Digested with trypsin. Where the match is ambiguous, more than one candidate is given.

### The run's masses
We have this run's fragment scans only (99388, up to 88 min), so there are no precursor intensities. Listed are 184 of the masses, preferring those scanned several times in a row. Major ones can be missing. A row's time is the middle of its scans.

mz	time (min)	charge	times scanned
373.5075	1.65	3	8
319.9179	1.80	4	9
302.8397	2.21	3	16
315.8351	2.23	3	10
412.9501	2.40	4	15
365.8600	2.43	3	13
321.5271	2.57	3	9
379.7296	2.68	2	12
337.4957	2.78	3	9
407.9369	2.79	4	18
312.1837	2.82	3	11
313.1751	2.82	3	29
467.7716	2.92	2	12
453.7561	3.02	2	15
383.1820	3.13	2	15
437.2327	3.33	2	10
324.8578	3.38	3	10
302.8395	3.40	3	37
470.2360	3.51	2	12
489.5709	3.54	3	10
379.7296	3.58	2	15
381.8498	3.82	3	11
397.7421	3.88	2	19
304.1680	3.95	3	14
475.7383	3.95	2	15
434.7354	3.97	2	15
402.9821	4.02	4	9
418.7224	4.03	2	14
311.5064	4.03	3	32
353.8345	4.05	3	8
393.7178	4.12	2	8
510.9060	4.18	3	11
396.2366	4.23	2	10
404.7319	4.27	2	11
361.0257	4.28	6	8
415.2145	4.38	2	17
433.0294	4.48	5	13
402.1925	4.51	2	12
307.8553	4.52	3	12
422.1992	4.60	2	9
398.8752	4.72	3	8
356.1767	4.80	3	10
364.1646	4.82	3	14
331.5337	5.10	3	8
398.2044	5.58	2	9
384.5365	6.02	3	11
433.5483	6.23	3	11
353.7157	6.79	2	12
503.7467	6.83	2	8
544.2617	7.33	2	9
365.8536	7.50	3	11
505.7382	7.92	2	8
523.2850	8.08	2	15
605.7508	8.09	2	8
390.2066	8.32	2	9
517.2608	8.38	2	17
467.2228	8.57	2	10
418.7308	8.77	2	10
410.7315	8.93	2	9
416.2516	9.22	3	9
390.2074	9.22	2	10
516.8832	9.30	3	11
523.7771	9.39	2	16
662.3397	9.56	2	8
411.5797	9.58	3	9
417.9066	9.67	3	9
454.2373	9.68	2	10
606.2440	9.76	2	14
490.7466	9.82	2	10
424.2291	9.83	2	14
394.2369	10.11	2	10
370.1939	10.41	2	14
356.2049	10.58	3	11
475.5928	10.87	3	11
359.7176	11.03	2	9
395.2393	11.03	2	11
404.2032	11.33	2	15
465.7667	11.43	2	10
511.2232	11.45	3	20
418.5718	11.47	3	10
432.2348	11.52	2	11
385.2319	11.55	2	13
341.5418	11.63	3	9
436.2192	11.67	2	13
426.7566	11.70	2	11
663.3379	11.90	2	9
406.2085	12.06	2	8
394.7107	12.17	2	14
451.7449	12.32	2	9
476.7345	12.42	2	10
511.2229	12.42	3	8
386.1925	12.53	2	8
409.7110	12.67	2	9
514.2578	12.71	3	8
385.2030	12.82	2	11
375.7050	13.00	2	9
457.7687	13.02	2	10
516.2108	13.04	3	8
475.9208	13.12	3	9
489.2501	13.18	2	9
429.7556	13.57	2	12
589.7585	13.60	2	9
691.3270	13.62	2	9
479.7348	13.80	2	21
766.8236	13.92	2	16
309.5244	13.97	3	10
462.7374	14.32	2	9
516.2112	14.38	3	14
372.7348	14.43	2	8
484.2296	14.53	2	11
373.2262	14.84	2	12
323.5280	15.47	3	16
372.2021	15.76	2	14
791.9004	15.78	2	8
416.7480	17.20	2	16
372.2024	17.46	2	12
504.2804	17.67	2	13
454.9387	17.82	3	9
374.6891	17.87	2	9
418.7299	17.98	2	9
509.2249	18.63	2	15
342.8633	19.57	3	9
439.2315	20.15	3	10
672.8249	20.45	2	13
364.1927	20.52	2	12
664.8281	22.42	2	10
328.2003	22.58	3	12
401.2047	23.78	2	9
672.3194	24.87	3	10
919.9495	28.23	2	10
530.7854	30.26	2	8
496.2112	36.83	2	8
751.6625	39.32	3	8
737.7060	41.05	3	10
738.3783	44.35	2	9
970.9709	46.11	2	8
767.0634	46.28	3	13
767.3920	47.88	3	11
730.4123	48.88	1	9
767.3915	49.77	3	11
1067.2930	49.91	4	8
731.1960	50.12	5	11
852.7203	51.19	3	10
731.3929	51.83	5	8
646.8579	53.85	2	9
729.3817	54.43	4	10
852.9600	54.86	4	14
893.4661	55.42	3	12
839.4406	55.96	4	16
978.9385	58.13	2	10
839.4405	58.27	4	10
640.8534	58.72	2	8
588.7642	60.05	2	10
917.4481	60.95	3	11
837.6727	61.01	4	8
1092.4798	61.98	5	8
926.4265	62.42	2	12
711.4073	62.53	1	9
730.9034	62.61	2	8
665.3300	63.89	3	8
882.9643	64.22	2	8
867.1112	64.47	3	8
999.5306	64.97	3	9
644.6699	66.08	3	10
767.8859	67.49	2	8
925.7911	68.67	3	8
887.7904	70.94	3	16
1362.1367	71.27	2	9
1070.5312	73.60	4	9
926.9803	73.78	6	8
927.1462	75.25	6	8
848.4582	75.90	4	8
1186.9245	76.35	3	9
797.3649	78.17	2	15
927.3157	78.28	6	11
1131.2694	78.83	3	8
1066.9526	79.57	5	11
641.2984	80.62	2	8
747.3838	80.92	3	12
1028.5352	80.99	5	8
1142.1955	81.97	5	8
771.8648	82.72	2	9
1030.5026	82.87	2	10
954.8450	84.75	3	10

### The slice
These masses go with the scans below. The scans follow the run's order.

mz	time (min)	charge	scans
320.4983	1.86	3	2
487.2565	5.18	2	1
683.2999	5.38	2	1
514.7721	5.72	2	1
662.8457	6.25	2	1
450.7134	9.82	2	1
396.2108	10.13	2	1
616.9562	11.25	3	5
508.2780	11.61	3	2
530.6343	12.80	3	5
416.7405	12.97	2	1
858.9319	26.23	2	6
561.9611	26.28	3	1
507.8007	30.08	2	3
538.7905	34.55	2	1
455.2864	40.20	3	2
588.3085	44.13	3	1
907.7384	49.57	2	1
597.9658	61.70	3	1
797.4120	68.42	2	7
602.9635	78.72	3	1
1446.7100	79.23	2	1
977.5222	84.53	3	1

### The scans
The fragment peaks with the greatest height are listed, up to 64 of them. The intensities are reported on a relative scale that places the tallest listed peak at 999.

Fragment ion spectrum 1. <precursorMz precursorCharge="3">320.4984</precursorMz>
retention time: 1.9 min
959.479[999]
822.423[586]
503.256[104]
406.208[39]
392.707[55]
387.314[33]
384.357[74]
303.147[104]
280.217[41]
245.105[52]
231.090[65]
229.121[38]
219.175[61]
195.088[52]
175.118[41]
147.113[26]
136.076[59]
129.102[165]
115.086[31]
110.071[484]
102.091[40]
Sequence: HYRPGSSR, 95%
Interpreted peaks: 959.479 -> precursor; 822.423 -> y7; 110.071 -> Imm-H; 503.256 -> y5; 136.076 -> Imm-Y; 175.118 -> y1; 406.208 -> y4; 229.121 -> b3^2

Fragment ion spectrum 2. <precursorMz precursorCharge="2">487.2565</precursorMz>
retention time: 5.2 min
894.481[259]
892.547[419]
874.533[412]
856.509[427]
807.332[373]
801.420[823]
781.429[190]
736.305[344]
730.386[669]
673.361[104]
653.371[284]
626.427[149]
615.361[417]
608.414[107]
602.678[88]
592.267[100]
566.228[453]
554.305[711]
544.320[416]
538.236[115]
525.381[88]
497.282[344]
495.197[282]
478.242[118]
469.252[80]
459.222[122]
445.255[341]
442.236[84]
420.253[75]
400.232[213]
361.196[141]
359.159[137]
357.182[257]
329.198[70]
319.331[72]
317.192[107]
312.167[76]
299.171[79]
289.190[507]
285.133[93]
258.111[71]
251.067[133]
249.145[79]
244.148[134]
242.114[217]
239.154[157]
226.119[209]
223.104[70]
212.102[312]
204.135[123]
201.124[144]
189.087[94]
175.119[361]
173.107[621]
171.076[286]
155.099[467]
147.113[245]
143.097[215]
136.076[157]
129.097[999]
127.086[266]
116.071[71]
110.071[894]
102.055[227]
Sequence: ATADAVQAAR, 99%
Interpreted peaks: 801.420 -> y8; 730.386 -> y7; 615.361 -> y6; 544.320 -> y5; 175.119 -> y1; 445.255 -> y4; 357.182 -> y7-NH3^2; 226.119 -> b3-H2O; 359.159 -> b4; 317.192 -> y3; 299.171 -> int(AVQ); 258.111 -> int(ADA)

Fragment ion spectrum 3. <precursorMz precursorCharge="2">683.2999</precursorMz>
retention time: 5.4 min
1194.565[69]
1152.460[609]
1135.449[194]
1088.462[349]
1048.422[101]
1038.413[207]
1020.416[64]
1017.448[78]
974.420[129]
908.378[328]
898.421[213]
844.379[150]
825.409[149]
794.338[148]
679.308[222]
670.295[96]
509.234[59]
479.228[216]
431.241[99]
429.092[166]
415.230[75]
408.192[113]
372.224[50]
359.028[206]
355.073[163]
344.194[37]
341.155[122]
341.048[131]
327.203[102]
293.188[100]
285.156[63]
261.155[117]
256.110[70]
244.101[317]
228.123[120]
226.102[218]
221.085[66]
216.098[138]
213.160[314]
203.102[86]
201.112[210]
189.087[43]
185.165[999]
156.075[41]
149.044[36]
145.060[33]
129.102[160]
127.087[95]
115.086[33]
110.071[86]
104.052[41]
Sequence: VINEDDAEAM(+15.99)NK at M+1, 90%
Interpreted peaks: 185.165 -> a2; 1152.460 -> y10; 213.160 -> b2; 679.308 -> y6; 479.228 -> y4; 1038.413 -> y9; 129.102 -> y1-H2O; 794.338 -> y7; 261.155 -> y2; 408.192 -> y3; 327.203 -> b3; 415.230 -> y4-CH4SO; 104.052 -> Imm-M; 344.194 -> y3-CH4SO

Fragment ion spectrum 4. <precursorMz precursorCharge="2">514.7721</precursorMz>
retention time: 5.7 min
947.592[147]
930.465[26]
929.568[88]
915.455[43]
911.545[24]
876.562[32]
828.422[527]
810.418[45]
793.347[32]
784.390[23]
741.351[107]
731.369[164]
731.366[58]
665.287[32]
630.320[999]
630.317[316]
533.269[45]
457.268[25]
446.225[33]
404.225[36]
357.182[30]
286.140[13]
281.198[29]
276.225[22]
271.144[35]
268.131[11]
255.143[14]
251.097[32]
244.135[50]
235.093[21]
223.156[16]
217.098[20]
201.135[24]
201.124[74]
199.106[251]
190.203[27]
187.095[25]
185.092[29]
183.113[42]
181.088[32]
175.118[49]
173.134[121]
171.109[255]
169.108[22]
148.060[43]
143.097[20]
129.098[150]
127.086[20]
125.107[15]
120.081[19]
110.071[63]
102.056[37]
Sequence: LSPTPEQTR, 99%
Interpreted peaks: 630.320 -> y5; 828.422 -> y7; 199.106 -> int(PT); 731.369 -> y6; 201.124 -> b2; 175.118 -> y1; 533.269 -> y4; 810.418 -> y7-H2O; 915.455 -> y8; 183.113 -> b2-H2O; 102.056 -> Imm-E; 404.225 -> y3; 357.182 -> y6-H2O^2; 185.092 -> int(SP); 286.140 -> int(SPT); 268.131 -> int(SPT-H2O)

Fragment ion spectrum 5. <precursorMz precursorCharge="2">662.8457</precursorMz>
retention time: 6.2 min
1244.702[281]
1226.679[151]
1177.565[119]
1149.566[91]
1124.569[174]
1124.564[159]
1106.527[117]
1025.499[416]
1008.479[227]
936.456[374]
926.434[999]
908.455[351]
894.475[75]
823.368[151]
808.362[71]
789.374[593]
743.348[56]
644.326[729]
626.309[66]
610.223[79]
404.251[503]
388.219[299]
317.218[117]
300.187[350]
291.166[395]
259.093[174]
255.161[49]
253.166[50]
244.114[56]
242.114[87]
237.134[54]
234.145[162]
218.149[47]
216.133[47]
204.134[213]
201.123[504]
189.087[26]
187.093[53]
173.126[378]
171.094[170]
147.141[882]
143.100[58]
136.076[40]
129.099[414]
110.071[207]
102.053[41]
Sequence: TVVVHGGQDDLGK, 99%
Interpreted peaks: 926.434 -> y9; 789.374 -> y8; 201.123 -> b2; 1025.499 -> y10; 173.126 -> a2; 1008.479 -> b10; 204.134 -> y2; 110.071 -> Imm-H; 1124.569 -> y11; 317.218 -> y3

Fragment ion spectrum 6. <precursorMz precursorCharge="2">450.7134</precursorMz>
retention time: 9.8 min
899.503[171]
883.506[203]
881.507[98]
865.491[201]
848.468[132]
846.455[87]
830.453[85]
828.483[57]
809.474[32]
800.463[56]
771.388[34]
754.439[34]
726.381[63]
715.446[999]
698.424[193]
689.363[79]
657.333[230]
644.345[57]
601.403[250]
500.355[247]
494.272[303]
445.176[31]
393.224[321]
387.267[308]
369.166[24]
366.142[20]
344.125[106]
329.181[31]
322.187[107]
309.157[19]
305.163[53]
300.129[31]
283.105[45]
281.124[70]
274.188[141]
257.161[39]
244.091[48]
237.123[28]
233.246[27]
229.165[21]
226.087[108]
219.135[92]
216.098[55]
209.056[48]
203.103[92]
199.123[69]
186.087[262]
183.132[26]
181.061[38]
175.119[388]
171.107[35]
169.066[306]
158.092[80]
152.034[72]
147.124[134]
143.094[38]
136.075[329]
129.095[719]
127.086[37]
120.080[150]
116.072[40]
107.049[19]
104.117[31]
Sequence: ENYTAFR, 99%
Interpreted peaks: 175.119 -> y1; 136.075 -> Imm-Y; 393.224 -> y3; 494.272 -> y4; 657.333 -> y5; 120.080 -> Imm-F; 322.187 -> y2; 158.092 -> y1-NH3; 216.098 -> a2; 305.163 -> y2-NH3; 244.091 -> b2
Likely interfering peptide: GQNTLIVR (2+), giving 186.087 -> b2; 274.188 -> y2; 300.129 -> b3; 500.355 -> y4; 601.403 -> y5; 715.446 -> y6

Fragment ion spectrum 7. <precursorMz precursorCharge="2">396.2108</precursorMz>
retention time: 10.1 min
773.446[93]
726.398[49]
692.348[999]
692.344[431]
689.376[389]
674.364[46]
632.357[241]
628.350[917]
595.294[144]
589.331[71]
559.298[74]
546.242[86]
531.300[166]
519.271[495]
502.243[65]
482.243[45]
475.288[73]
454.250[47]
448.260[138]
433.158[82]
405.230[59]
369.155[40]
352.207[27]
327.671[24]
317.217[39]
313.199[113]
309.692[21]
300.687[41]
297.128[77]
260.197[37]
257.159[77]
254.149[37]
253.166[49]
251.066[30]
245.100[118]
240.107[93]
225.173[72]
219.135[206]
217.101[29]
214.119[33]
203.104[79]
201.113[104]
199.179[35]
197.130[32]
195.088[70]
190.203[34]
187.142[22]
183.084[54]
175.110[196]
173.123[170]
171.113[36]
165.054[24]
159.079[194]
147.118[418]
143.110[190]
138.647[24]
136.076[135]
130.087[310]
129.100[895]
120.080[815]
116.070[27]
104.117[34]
Sequence: VPM(+15.99)MGIK, 98%
Interpreted peaks: 692.348 -> y6; 628.350 -> y6-CH4SO; 130.087 -> y1-NH3; 531.300 -> y5-CH4SO; 595.294 -> y5; 448.260 -> y4; 317.217 -> y3; 260.197 -> y2; 197.130 -> b2
Likely interfering peptide: TGLNMVR (2+), giving 405.230 -> y3; 519.271 -> y4; 632.357 -> y5; 689.376 -> y6

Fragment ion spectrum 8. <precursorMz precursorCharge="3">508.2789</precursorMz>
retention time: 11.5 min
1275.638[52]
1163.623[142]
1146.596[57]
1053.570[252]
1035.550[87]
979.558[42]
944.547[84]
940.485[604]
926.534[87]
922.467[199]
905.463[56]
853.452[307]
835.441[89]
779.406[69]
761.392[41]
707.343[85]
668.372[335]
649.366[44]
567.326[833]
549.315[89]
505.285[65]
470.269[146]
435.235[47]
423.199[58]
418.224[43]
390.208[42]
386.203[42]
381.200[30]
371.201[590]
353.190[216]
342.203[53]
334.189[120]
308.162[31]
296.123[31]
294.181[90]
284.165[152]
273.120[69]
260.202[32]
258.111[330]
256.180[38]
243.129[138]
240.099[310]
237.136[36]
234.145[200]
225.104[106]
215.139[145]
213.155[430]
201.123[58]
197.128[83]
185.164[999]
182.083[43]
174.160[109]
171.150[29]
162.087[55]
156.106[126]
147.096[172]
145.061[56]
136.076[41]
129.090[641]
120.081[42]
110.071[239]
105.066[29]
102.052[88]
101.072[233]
Sequence: VLEQLSGQTPVHSK, 99%
Interpreted peaks: 185.164 -> a2; 567.326 -> y5; 940.485 -> y9; 371.201 -> y3; 668.372 -> y6; 258.111 -> int(EQ); 240.099 -> int(EQ-H2O); 853.452 -> y8; 1053.570 -> b10; 110.071 -> Imm-H; 101.072 -> Imm-Q; 353.190 -> y3-H2O; 234.145 -> y2; 922.467 -> y9-H2O; 284.165 -> y5^2; 1163.623 -> y11-H2O; 334.189 -> int(PVH); 835.441 -> y8-H2O; 549.315 -> y5-H2O; 1035.550 -> b10-H2O; 197.128 -> int(PV); 779.406 -> y7-NH3; 273.120 -> int(SGQ); 201.123 -> int(LS); 145.061 -> int(SG); 342.203 -> b3; 435.235 -> int(TPVH); 418.224 -> y8-H2O^2; 390.208 -> y7-NH3^2; 386.203 -> int(QLSG); 237.136 -> int(VH)

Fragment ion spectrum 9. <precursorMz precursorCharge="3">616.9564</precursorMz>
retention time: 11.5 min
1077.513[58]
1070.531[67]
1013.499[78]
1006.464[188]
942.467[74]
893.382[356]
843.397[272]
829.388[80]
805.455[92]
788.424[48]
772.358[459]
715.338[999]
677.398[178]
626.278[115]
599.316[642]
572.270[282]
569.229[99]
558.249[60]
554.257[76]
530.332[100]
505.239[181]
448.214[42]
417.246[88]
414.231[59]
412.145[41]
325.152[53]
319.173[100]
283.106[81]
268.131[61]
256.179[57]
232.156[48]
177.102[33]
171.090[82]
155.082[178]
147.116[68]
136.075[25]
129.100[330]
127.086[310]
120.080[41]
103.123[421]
Sequence: GPP(+15.99)GPM(+15.99)GPP(+15.99)GLAGPP(+15.99)GESGR, 40%; or GPP(+15.99)GP(+15.99)MGPP(+15.99)GLAGPP(+15.99)GESGR, 15%; or GPP(+15.99)GPMGP(+15.99)P(+15.99)GLAGPP(+15.99)GESGR, 5%
The peaks do not settle the modification site.
Interpreted peaks (top candidate): 715.338 -> y7; 772.358 -> y8; 893.382 -> b10; 127.086 -> a2; 843.397 -> y9; 1006.464 -> b11; 505.239 -> y5; 155.082 -> b2; 319.173 -> y3; 569.229 -> b6; 829.388 -> b10-CH4SO; 1013.499 -> y11; 942.467 -> b11-CH4SO; 1070.531 -> b13-CH4SO; 268.131 -> b3; 1077.513 -> b12; 325.152 -> b4; 448.214 -> y4

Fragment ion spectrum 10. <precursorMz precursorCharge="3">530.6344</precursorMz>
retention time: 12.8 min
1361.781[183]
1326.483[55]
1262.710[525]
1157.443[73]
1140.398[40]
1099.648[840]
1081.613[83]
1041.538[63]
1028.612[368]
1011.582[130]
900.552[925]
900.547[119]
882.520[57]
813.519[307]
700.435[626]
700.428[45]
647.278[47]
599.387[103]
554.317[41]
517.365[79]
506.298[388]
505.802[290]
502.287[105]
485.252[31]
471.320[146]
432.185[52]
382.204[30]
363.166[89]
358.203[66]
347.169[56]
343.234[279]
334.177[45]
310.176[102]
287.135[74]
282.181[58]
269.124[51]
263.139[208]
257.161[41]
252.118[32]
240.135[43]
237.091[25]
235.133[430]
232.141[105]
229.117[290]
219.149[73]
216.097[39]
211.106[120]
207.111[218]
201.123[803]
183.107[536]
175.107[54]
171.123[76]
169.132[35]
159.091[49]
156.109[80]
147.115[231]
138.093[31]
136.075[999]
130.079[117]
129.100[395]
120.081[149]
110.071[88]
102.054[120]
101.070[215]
Sequence: EVVYAQSITQKPVK, 99%
Interpreted peaks: 136.075 -> Imm-Y; 900.552 -> y8; 1099.648 -> y10; 201.123 -> a2; 700.435 -> y6; 1262.710 -> y11; 506.298 -> y9-NH3^2; 1028.612 -> y9; 813.519 -> y7; 505.802 -> y9-H2O^2; 229.117 -> b2; 343.234 -> y3; 147.115 -> y1; 101.070 -> Imm-Q; 263.139 -> int(VY); 1361.781 -> y12; 1011.582 -> y9-NH3; 211.106 -> b2-H2O; 102.054 -> a1; 599.387 -> y5; 310.176 -> b3-H2O; 363.166 -> int(YAQ); 287.135 -> int(AQS); 269.124 -> int(AQS-H2O); 334.177 -> int(VYA); 257.161 -> int(QK); 216.097 -> int(QS)

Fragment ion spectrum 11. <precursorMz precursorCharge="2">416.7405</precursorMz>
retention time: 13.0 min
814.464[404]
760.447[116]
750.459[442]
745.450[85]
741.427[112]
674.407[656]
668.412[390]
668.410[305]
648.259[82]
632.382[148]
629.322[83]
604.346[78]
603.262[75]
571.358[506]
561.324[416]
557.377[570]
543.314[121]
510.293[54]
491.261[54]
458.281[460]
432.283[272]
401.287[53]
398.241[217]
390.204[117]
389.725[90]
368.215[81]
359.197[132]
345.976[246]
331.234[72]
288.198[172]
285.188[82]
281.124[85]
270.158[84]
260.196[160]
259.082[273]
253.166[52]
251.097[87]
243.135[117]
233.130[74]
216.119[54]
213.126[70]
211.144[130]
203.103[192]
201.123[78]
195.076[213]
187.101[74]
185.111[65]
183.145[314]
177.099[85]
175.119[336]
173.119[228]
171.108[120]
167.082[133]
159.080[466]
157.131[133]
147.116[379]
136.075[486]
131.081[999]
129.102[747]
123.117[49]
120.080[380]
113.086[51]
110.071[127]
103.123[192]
Sequence: SALETALK, 99%
Interpreted peaks: 131.081 -> a2; 129.102 -> y1-H2O; 674.407 -> y6; 159.080 -> b2; 561.324 -> y5; 147.116 -> y1; 432.283 -> y4; 260.196 -> y2; 543.314 -> y5-H2O; 745.450 -> y7; 331.234 -> y3

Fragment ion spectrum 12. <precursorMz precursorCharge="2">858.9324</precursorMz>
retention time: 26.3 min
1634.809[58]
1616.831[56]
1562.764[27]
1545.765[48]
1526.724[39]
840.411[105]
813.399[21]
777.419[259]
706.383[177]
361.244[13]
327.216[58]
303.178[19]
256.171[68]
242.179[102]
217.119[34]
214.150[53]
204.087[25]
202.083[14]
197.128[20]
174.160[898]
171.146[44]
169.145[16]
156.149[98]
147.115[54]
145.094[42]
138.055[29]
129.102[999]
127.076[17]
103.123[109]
Sequence: none found

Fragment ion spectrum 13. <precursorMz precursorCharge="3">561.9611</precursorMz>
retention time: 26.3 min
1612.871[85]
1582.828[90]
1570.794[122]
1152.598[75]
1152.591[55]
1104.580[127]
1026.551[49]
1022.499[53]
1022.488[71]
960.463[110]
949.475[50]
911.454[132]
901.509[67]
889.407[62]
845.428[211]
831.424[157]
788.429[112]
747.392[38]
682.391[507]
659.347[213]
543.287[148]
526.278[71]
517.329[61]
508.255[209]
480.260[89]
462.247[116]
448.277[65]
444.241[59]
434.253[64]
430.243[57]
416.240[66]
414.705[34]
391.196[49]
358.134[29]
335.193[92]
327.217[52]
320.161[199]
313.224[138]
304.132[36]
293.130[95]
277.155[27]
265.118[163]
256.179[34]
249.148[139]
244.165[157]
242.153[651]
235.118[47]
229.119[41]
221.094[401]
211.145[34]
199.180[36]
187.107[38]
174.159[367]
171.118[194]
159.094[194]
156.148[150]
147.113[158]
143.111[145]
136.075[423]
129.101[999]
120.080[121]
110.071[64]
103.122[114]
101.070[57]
Sequence: IPSSFLQNDPHITSK, 99%
Interpreted peaks: 129.101 -> y1-H2O; 682.391 -> y6; 159.094 -> y3-H2O^2; 147.113 -> y1; 911.454 -> y8; 1570.794 -> y14; 120.080 -> Imm-F; 335.193 -> y3; 1152.598 -> y10; 1022.488 -> y9-NH3; 448.277 -> y4; 110.071 -> Imm-H; 101.070 -> Imm-Q; 211.145 -> b2

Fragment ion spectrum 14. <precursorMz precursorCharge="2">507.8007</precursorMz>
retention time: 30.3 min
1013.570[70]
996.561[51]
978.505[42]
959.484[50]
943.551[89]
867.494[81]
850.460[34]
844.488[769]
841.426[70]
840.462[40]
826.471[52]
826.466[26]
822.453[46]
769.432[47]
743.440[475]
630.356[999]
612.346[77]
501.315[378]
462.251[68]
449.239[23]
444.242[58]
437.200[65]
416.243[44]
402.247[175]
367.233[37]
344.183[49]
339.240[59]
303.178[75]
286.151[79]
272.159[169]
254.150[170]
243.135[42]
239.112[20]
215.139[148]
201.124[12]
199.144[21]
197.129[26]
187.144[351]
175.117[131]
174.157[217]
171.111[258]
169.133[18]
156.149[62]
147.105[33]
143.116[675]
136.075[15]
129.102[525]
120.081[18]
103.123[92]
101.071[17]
Sequence: GITLEVVQR, 99%
Interpreted peaks: 630.356 -> y5; 844.488 -> y7; 143.116 -> a2; 743.440 -> y6; 501.315 -> y4; 187.144 -> int(IT-CO); 171.111 -> b2; 402.247 -> y3; 254.150 -> b3-H2O; 272.159 -> b3; 215.139 -> int(IT); 175.117 -> y1; 286.151 -> y2-NH3; 612.346 -> y5-H2O; 303.178 -> y2; 826.471 -> y7-H2O; 344.183 -> int(TLE); 243.135 -> int(LE); 367.233 -> b4-H2O; 197.129 -> int(IT-H2O); 199.144 -> int(VV); 101.071 -> Imm-Q

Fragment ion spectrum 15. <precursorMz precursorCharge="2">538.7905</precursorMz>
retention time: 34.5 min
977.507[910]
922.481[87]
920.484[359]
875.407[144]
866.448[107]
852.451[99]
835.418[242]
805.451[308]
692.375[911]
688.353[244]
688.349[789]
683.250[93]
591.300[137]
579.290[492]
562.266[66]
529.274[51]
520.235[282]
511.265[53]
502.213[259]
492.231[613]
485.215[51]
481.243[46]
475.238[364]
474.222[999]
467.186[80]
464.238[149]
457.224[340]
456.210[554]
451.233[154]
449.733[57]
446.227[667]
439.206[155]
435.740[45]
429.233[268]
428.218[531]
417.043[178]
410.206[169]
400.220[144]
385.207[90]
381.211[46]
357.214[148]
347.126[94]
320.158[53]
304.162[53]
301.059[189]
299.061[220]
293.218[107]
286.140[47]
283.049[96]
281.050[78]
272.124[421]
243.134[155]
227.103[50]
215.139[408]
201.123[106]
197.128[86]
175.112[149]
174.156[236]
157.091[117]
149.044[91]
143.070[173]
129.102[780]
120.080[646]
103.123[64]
Sequence: VGDIIQFER, 99%
Interpreted peaks: 692.375 -> y5; 977.507 -> y8; 129.102 -> a2; 120.080 -> Imm-F; 579.290 -> y4; 272.124 -> b3; 920.484 -> y7; 805.451 -> y6; 451.233 -> y3; 357.214 -> a4; 385.207 -> b4; 562.266 -> y4-NH3; 304.162 -> y2; 286.140 -> int(GDI)

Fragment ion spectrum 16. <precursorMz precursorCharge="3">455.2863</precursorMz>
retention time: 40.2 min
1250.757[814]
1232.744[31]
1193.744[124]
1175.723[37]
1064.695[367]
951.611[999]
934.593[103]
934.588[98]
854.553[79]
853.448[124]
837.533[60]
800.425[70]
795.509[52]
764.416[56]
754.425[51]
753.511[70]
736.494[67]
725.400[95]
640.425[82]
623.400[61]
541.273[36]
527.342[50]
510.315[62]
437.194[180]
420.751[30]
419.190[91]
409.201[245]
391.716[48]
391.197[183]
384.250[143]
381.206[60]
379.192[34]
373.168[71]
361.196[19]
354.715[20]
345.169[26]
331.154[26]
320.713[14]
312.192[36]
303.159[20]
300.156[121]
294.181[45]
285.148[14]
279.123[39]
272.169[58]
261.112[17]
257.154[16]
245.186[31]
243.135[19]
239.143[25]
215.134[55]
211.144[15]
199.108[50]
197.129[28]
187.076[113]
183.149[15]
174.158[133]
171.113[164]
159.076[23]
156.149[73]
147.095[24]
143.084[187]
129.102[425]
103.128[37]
Sequence: IGELPTLIVRPR, 99%
Interpreted peaks: 951.611 -> y8; 1250.757 -> y11; 1064.695 -> y9; 171.113 -> b2; 1193.744 -> y10; 300.156 -> b3; 934.588 -> y8-NH3; 640.425 -> y5; 854.553 -> y7; 753.511 -> y6; 510.315 -> y4-NH3; 623.400 -> y5-NH3; 837.533 -> y7-NH3; 272.169 -> y2; 199.108 -> int(PT); 527.342 -> y4; 294.181 -> int(LPT-H2O); 1175.723 -> y10-H2O; 312.192 -> int(LPT); 1232.744 -> y11-H2O; 243.135 -> int(EL); 211.144 -> int(LP); 183.149 -> int(LP-CO); 320.713 -> y5^2

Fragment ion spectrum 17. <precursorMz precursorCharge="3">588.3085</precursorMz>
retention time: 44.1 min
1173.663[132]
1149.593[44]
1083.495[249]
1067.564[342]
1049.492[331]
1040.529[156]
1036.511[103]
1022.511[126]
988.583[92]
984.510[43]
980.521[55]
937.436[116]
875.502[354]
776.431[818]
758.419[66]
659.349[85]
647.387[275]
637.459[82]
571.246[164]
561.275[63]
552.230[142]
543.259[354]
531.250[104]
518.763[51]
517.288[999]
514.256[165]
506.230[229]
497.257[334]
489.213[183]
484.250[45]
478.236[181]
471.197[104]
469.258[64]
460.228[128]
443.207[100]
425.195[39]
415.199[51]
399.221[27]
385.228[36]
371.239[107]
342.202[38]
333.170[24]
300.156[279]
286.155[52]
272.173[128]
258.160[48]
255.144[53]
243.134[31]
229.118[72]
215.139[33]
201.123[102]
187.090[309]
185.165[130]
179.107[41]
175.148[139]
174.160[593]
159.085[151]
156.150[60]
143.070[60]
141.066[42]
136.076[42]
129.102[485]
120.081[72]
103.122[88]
Sequence: VEWVVIVYDKPGSDR at M+1, 80%
Interpreted peaks: 937.436 -> y8; 531.250 -> y5; 1036.511 -> y9; 201.123 -> a2; 659.349 -> y6; 229.118 -> b2; 518.763 -> y9^2; 415.199 -> b3; 1149.593 -> y10; 136.076 -> Imm-Y

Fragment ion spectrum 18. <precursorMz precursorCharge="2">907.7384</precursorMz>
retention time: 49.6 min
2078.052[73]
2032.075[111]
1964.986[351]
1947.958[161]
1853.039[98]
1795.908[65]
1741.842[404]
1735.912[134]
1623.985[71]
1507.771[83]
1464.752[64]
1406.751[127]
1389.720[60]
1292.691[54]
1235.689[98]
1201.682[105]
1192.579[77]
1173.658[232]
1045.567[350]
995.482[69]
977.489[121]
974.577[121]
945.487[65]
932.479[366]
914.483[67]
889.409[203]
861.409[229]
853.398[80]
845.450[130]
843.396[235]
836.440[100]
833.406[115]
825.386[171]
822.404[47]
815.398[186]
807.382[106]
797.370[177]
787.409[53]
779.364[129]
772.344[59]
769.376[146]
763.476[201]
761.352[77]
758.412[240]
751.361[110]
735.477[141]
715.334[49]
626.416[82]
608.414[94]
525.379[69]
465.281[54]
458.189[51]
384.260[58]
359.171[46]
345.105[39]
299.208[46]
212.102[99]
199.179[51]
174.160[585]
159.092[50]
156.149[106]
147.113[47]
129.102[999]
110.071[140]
Sequence: unassigned

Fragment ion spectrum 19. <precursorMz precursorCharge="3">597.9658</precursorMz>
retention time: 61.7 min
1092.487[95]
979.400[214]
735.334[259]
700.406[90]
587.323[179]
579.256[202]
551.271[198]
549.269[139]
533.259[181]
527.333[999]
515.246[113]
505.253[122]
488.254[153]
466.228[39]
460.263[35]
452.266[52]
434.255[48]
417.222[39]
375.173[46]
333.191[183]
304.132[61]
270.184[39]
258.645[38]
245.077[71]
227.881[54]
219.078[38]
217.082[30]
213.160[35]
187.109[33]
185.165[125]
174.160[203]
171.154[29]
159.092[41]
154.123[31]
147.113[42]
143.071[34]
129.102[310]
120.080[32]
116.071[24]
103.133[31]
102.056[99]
Sequence: VLGVM(+15.99)ALLDEGETDWK, 99%
Interpreted peaks: 129.102 -> y1-H2O; 735.334 -> y6; 979.400 -> y8; 333.191 -> y2; 587.323 -> b6; 549.269 -> y4; 185.165 -> a2; 102.056 -> Imm-E; 1092.487 -> y9; 700.406 -> b7; 304.132 -> int(GVM(+15.99)); 375.173 -> int(GVM(+15.99)A); 147.113 -> y1; 159.092 -> Imm-W; 270.184 -> b3; 213.160 -> b2

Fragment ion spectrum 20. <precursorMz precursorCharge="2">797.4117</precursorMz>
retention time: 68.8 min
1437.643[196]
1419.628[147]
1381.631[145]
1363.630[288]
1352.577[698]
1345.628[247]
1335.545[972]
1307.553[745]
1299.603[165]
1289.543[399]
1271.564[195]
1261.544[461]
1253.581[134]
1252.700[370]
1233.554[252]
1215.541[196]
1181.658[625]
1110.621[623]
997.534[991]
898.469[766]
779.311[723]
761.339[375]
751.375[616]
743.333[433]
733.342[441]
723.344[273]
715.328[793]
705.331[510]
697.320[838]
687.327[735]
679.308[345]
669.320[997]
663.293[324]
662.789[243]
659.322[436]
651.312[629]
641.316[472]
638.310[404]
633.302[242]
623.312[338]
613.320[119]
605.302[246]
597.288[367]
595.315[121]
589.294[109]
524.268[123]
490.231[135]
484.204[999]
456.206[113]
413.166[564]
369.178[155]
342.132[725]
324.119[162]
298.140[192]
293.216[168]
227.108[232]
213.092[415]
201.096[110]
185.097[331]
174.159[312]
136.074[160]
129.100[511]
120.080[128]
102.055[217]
Sequence: DPEAAIVFINDYVK, 99%
Interpreted peaks: 484.204 -> b5; 997.534 -> y8; 898.469 -> y7; 342.132 -> b3; 1181.658 -> y10; 1110.621 -> y9; 413.166 -> b4; 638.310 -> y5; 1252.700 -> y11; 597.288 -> b6; 102.055 -> Imm-E; 298.140 -> int(PEA); 324.119 -> b3-H2O; 136.074 -> Imm-Y; 369.178 -> int(PEAA); 490.231 -> int(FIND); 120.080 -> Imm-F; 524.268 -> y4; 456.206 -> a5

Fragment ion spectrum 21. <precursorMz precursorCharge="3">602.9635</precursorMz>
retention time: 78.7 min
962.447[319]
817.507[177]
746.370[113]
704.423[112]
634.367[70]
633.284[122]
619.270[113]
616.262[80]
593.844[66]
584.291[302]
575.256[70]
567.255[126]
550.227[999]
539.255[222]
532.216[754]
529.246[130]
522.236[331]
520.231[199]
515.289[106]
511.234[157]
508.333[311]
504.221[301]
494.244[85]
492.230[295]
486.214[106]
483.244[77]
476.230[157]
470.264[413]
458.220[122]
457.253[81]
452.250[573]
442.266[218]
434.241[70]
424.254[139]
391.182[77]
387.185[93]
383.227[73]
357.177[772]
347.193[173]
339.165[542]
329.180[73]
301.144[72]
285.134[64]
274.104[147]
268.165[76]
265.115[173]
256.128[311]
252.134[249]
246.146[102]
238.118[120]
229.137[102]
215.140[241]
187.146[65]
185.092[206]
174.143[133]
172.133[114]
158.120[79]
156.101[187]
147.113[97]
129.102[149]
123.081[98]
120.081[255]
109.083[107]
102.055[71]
Sequence: FDVEQLLSELNQDEK, 90%
Interpreted peaks: 962.447 -> y8; 120.081 -> Imm-F; 129.102 -> y1-H2O; 633.284 -> y5; 619.270 -> b5; 746.370 -> y6; 147.113 -> y1; 616.262 -> y5-NH3; 391.182 -> y3; 102.055 -> Imm-E

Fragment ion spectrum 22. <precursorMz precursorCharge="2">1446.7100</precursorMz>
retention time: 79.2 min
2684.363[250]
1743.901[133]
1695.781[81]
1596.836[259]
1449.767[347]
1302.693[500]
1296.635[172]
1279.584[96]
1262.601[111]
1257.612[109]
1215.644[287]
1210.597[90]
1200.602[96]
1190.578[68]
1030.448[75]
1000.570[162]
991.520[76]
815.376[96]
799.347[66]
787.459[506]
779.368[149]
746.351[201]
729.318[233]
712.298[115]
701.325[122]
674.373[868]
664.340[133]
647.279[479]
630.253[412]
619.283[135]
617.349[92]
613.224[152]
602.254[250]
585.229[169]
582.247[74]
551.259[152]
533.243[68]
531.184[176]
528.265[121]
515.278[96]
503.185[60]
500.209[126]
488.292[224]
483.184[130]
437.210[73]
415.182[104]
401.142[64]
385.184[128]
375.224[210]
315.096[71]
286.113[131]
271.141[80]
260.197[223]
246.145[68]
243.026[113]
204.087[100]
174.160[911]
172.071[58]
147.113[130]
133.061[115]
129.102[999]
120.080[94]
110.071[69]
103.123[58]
Sequence: FDNGNVVSTNTFFFSTNNVIGEIDIK, 99%
Interpreted peaks: 129.102 -> y1-H2O; 674.373 -> y6; 787.459 -> y7; 1302.693 -> y12; 647.279 -> b6; 630.253 -> b6-NH3; 1449.767 -> y13; 1596.836 -> y14; 729.318 -> b7-NH3; 260.197 -> y2; 375.224 -> y3; 746.351 -> b7; 531.184 -> b5-NH3; 1000.570 -> y9; 619.283 -> a6; 1743.901 -> y15; 286.113 -> int(NGN); 147.113 -> y1; 385.184 -> int(NGNV); 415.182 -> int(GEID); 815.376 -> b8-H2O; 120.080 -> Imm-F; 617.349 -> y5; 271.141 -> int(GNV); 401.142 -> int(DNGN); 172.071 -> int(NG)

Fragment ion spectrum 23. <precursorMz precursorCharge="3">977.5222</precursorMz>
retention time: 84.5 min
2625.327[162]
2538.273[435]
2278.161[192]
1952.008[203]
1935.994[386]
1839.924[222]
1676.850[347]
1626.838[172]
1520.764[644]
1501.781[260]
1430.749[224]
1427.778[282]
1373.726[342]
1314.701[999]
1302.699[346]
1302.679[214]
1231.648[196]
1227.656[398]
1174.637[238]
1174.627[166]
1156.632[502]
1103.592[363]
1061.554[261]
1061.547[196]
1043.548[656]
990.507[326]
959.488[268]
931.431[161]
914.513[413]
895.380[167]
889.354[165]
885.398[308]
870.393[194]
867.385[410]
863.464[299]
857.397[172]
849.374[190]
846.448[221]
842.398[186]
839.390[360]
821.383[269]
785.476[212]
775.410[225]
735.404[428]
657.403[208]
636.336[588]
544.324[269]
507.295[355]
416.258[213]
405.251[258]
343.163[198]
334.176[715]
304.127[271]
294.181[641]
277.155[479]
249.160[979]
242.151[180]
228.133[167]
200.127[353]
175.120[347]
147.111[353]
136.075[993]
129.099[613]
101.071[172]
Sequence: NLQVSLTSKQQSLETAMSFVARNTFK at M+2, 70%
Interpreted peaks: 1314.701 -> b12; 334.176 -> int(SFV); 1043.548 -> y18^2; 294.181 -> y2; 636.336 -> y11^2; 277.155 -> y2-NH3; 1227.656 -> b11; 147.111 -> y1; 1427.778 -> b13; 101.071 -> Imm-Q; 228.133 -> b2

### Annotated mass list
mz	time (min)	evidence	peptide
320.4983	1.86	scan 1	HYRPGSSR
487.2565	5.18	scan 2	ATADAVQAAR
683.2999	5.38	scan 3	VINEDDAEAM(+15.99)NK at M+1
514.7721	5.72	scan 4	LSPTPEQTR
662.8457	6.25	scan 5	TVVVHGGQDDLGK
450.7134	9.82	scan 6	ENYTAFR
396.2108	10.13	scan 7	VPM(+15.99)MGIK
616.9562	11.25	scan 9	GPP(+15.99)GPM(+15.99)GPP(+15.99)GLAGPP(+15.99)GESGR (only a guess)
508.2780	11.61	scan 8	VLEQLSGQTPVHSK
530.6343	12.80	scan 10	EVVYAQSITQKPVK
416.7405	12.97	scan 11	SALETALK
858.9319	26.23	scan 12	not assigned
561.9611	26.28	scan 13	IPSSFLQNDPHITSK
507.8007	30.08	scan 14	GITLEVVQR
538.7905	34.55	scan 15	VGDIIQFER
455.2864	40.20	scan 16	IGELPTLIVRPR
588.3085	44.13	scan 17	VEWVVIVYDKPGSDR at M+1 (uncertain)
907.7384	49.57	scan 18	not assigned
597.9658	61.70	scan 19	VLGVM(+15.99)ALLDEGETDWK
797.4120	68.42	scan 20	DPEAAIVFINDYVK
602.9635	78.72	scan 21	FDVEQLLSELNQDEK
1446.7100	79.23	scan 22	FDNGNVVSTNTFFFSTNNVIGEIDIK
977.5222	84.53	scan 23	NLQVSLTSKQQSLETAMSFVARNTFK at M+2 (uncertain)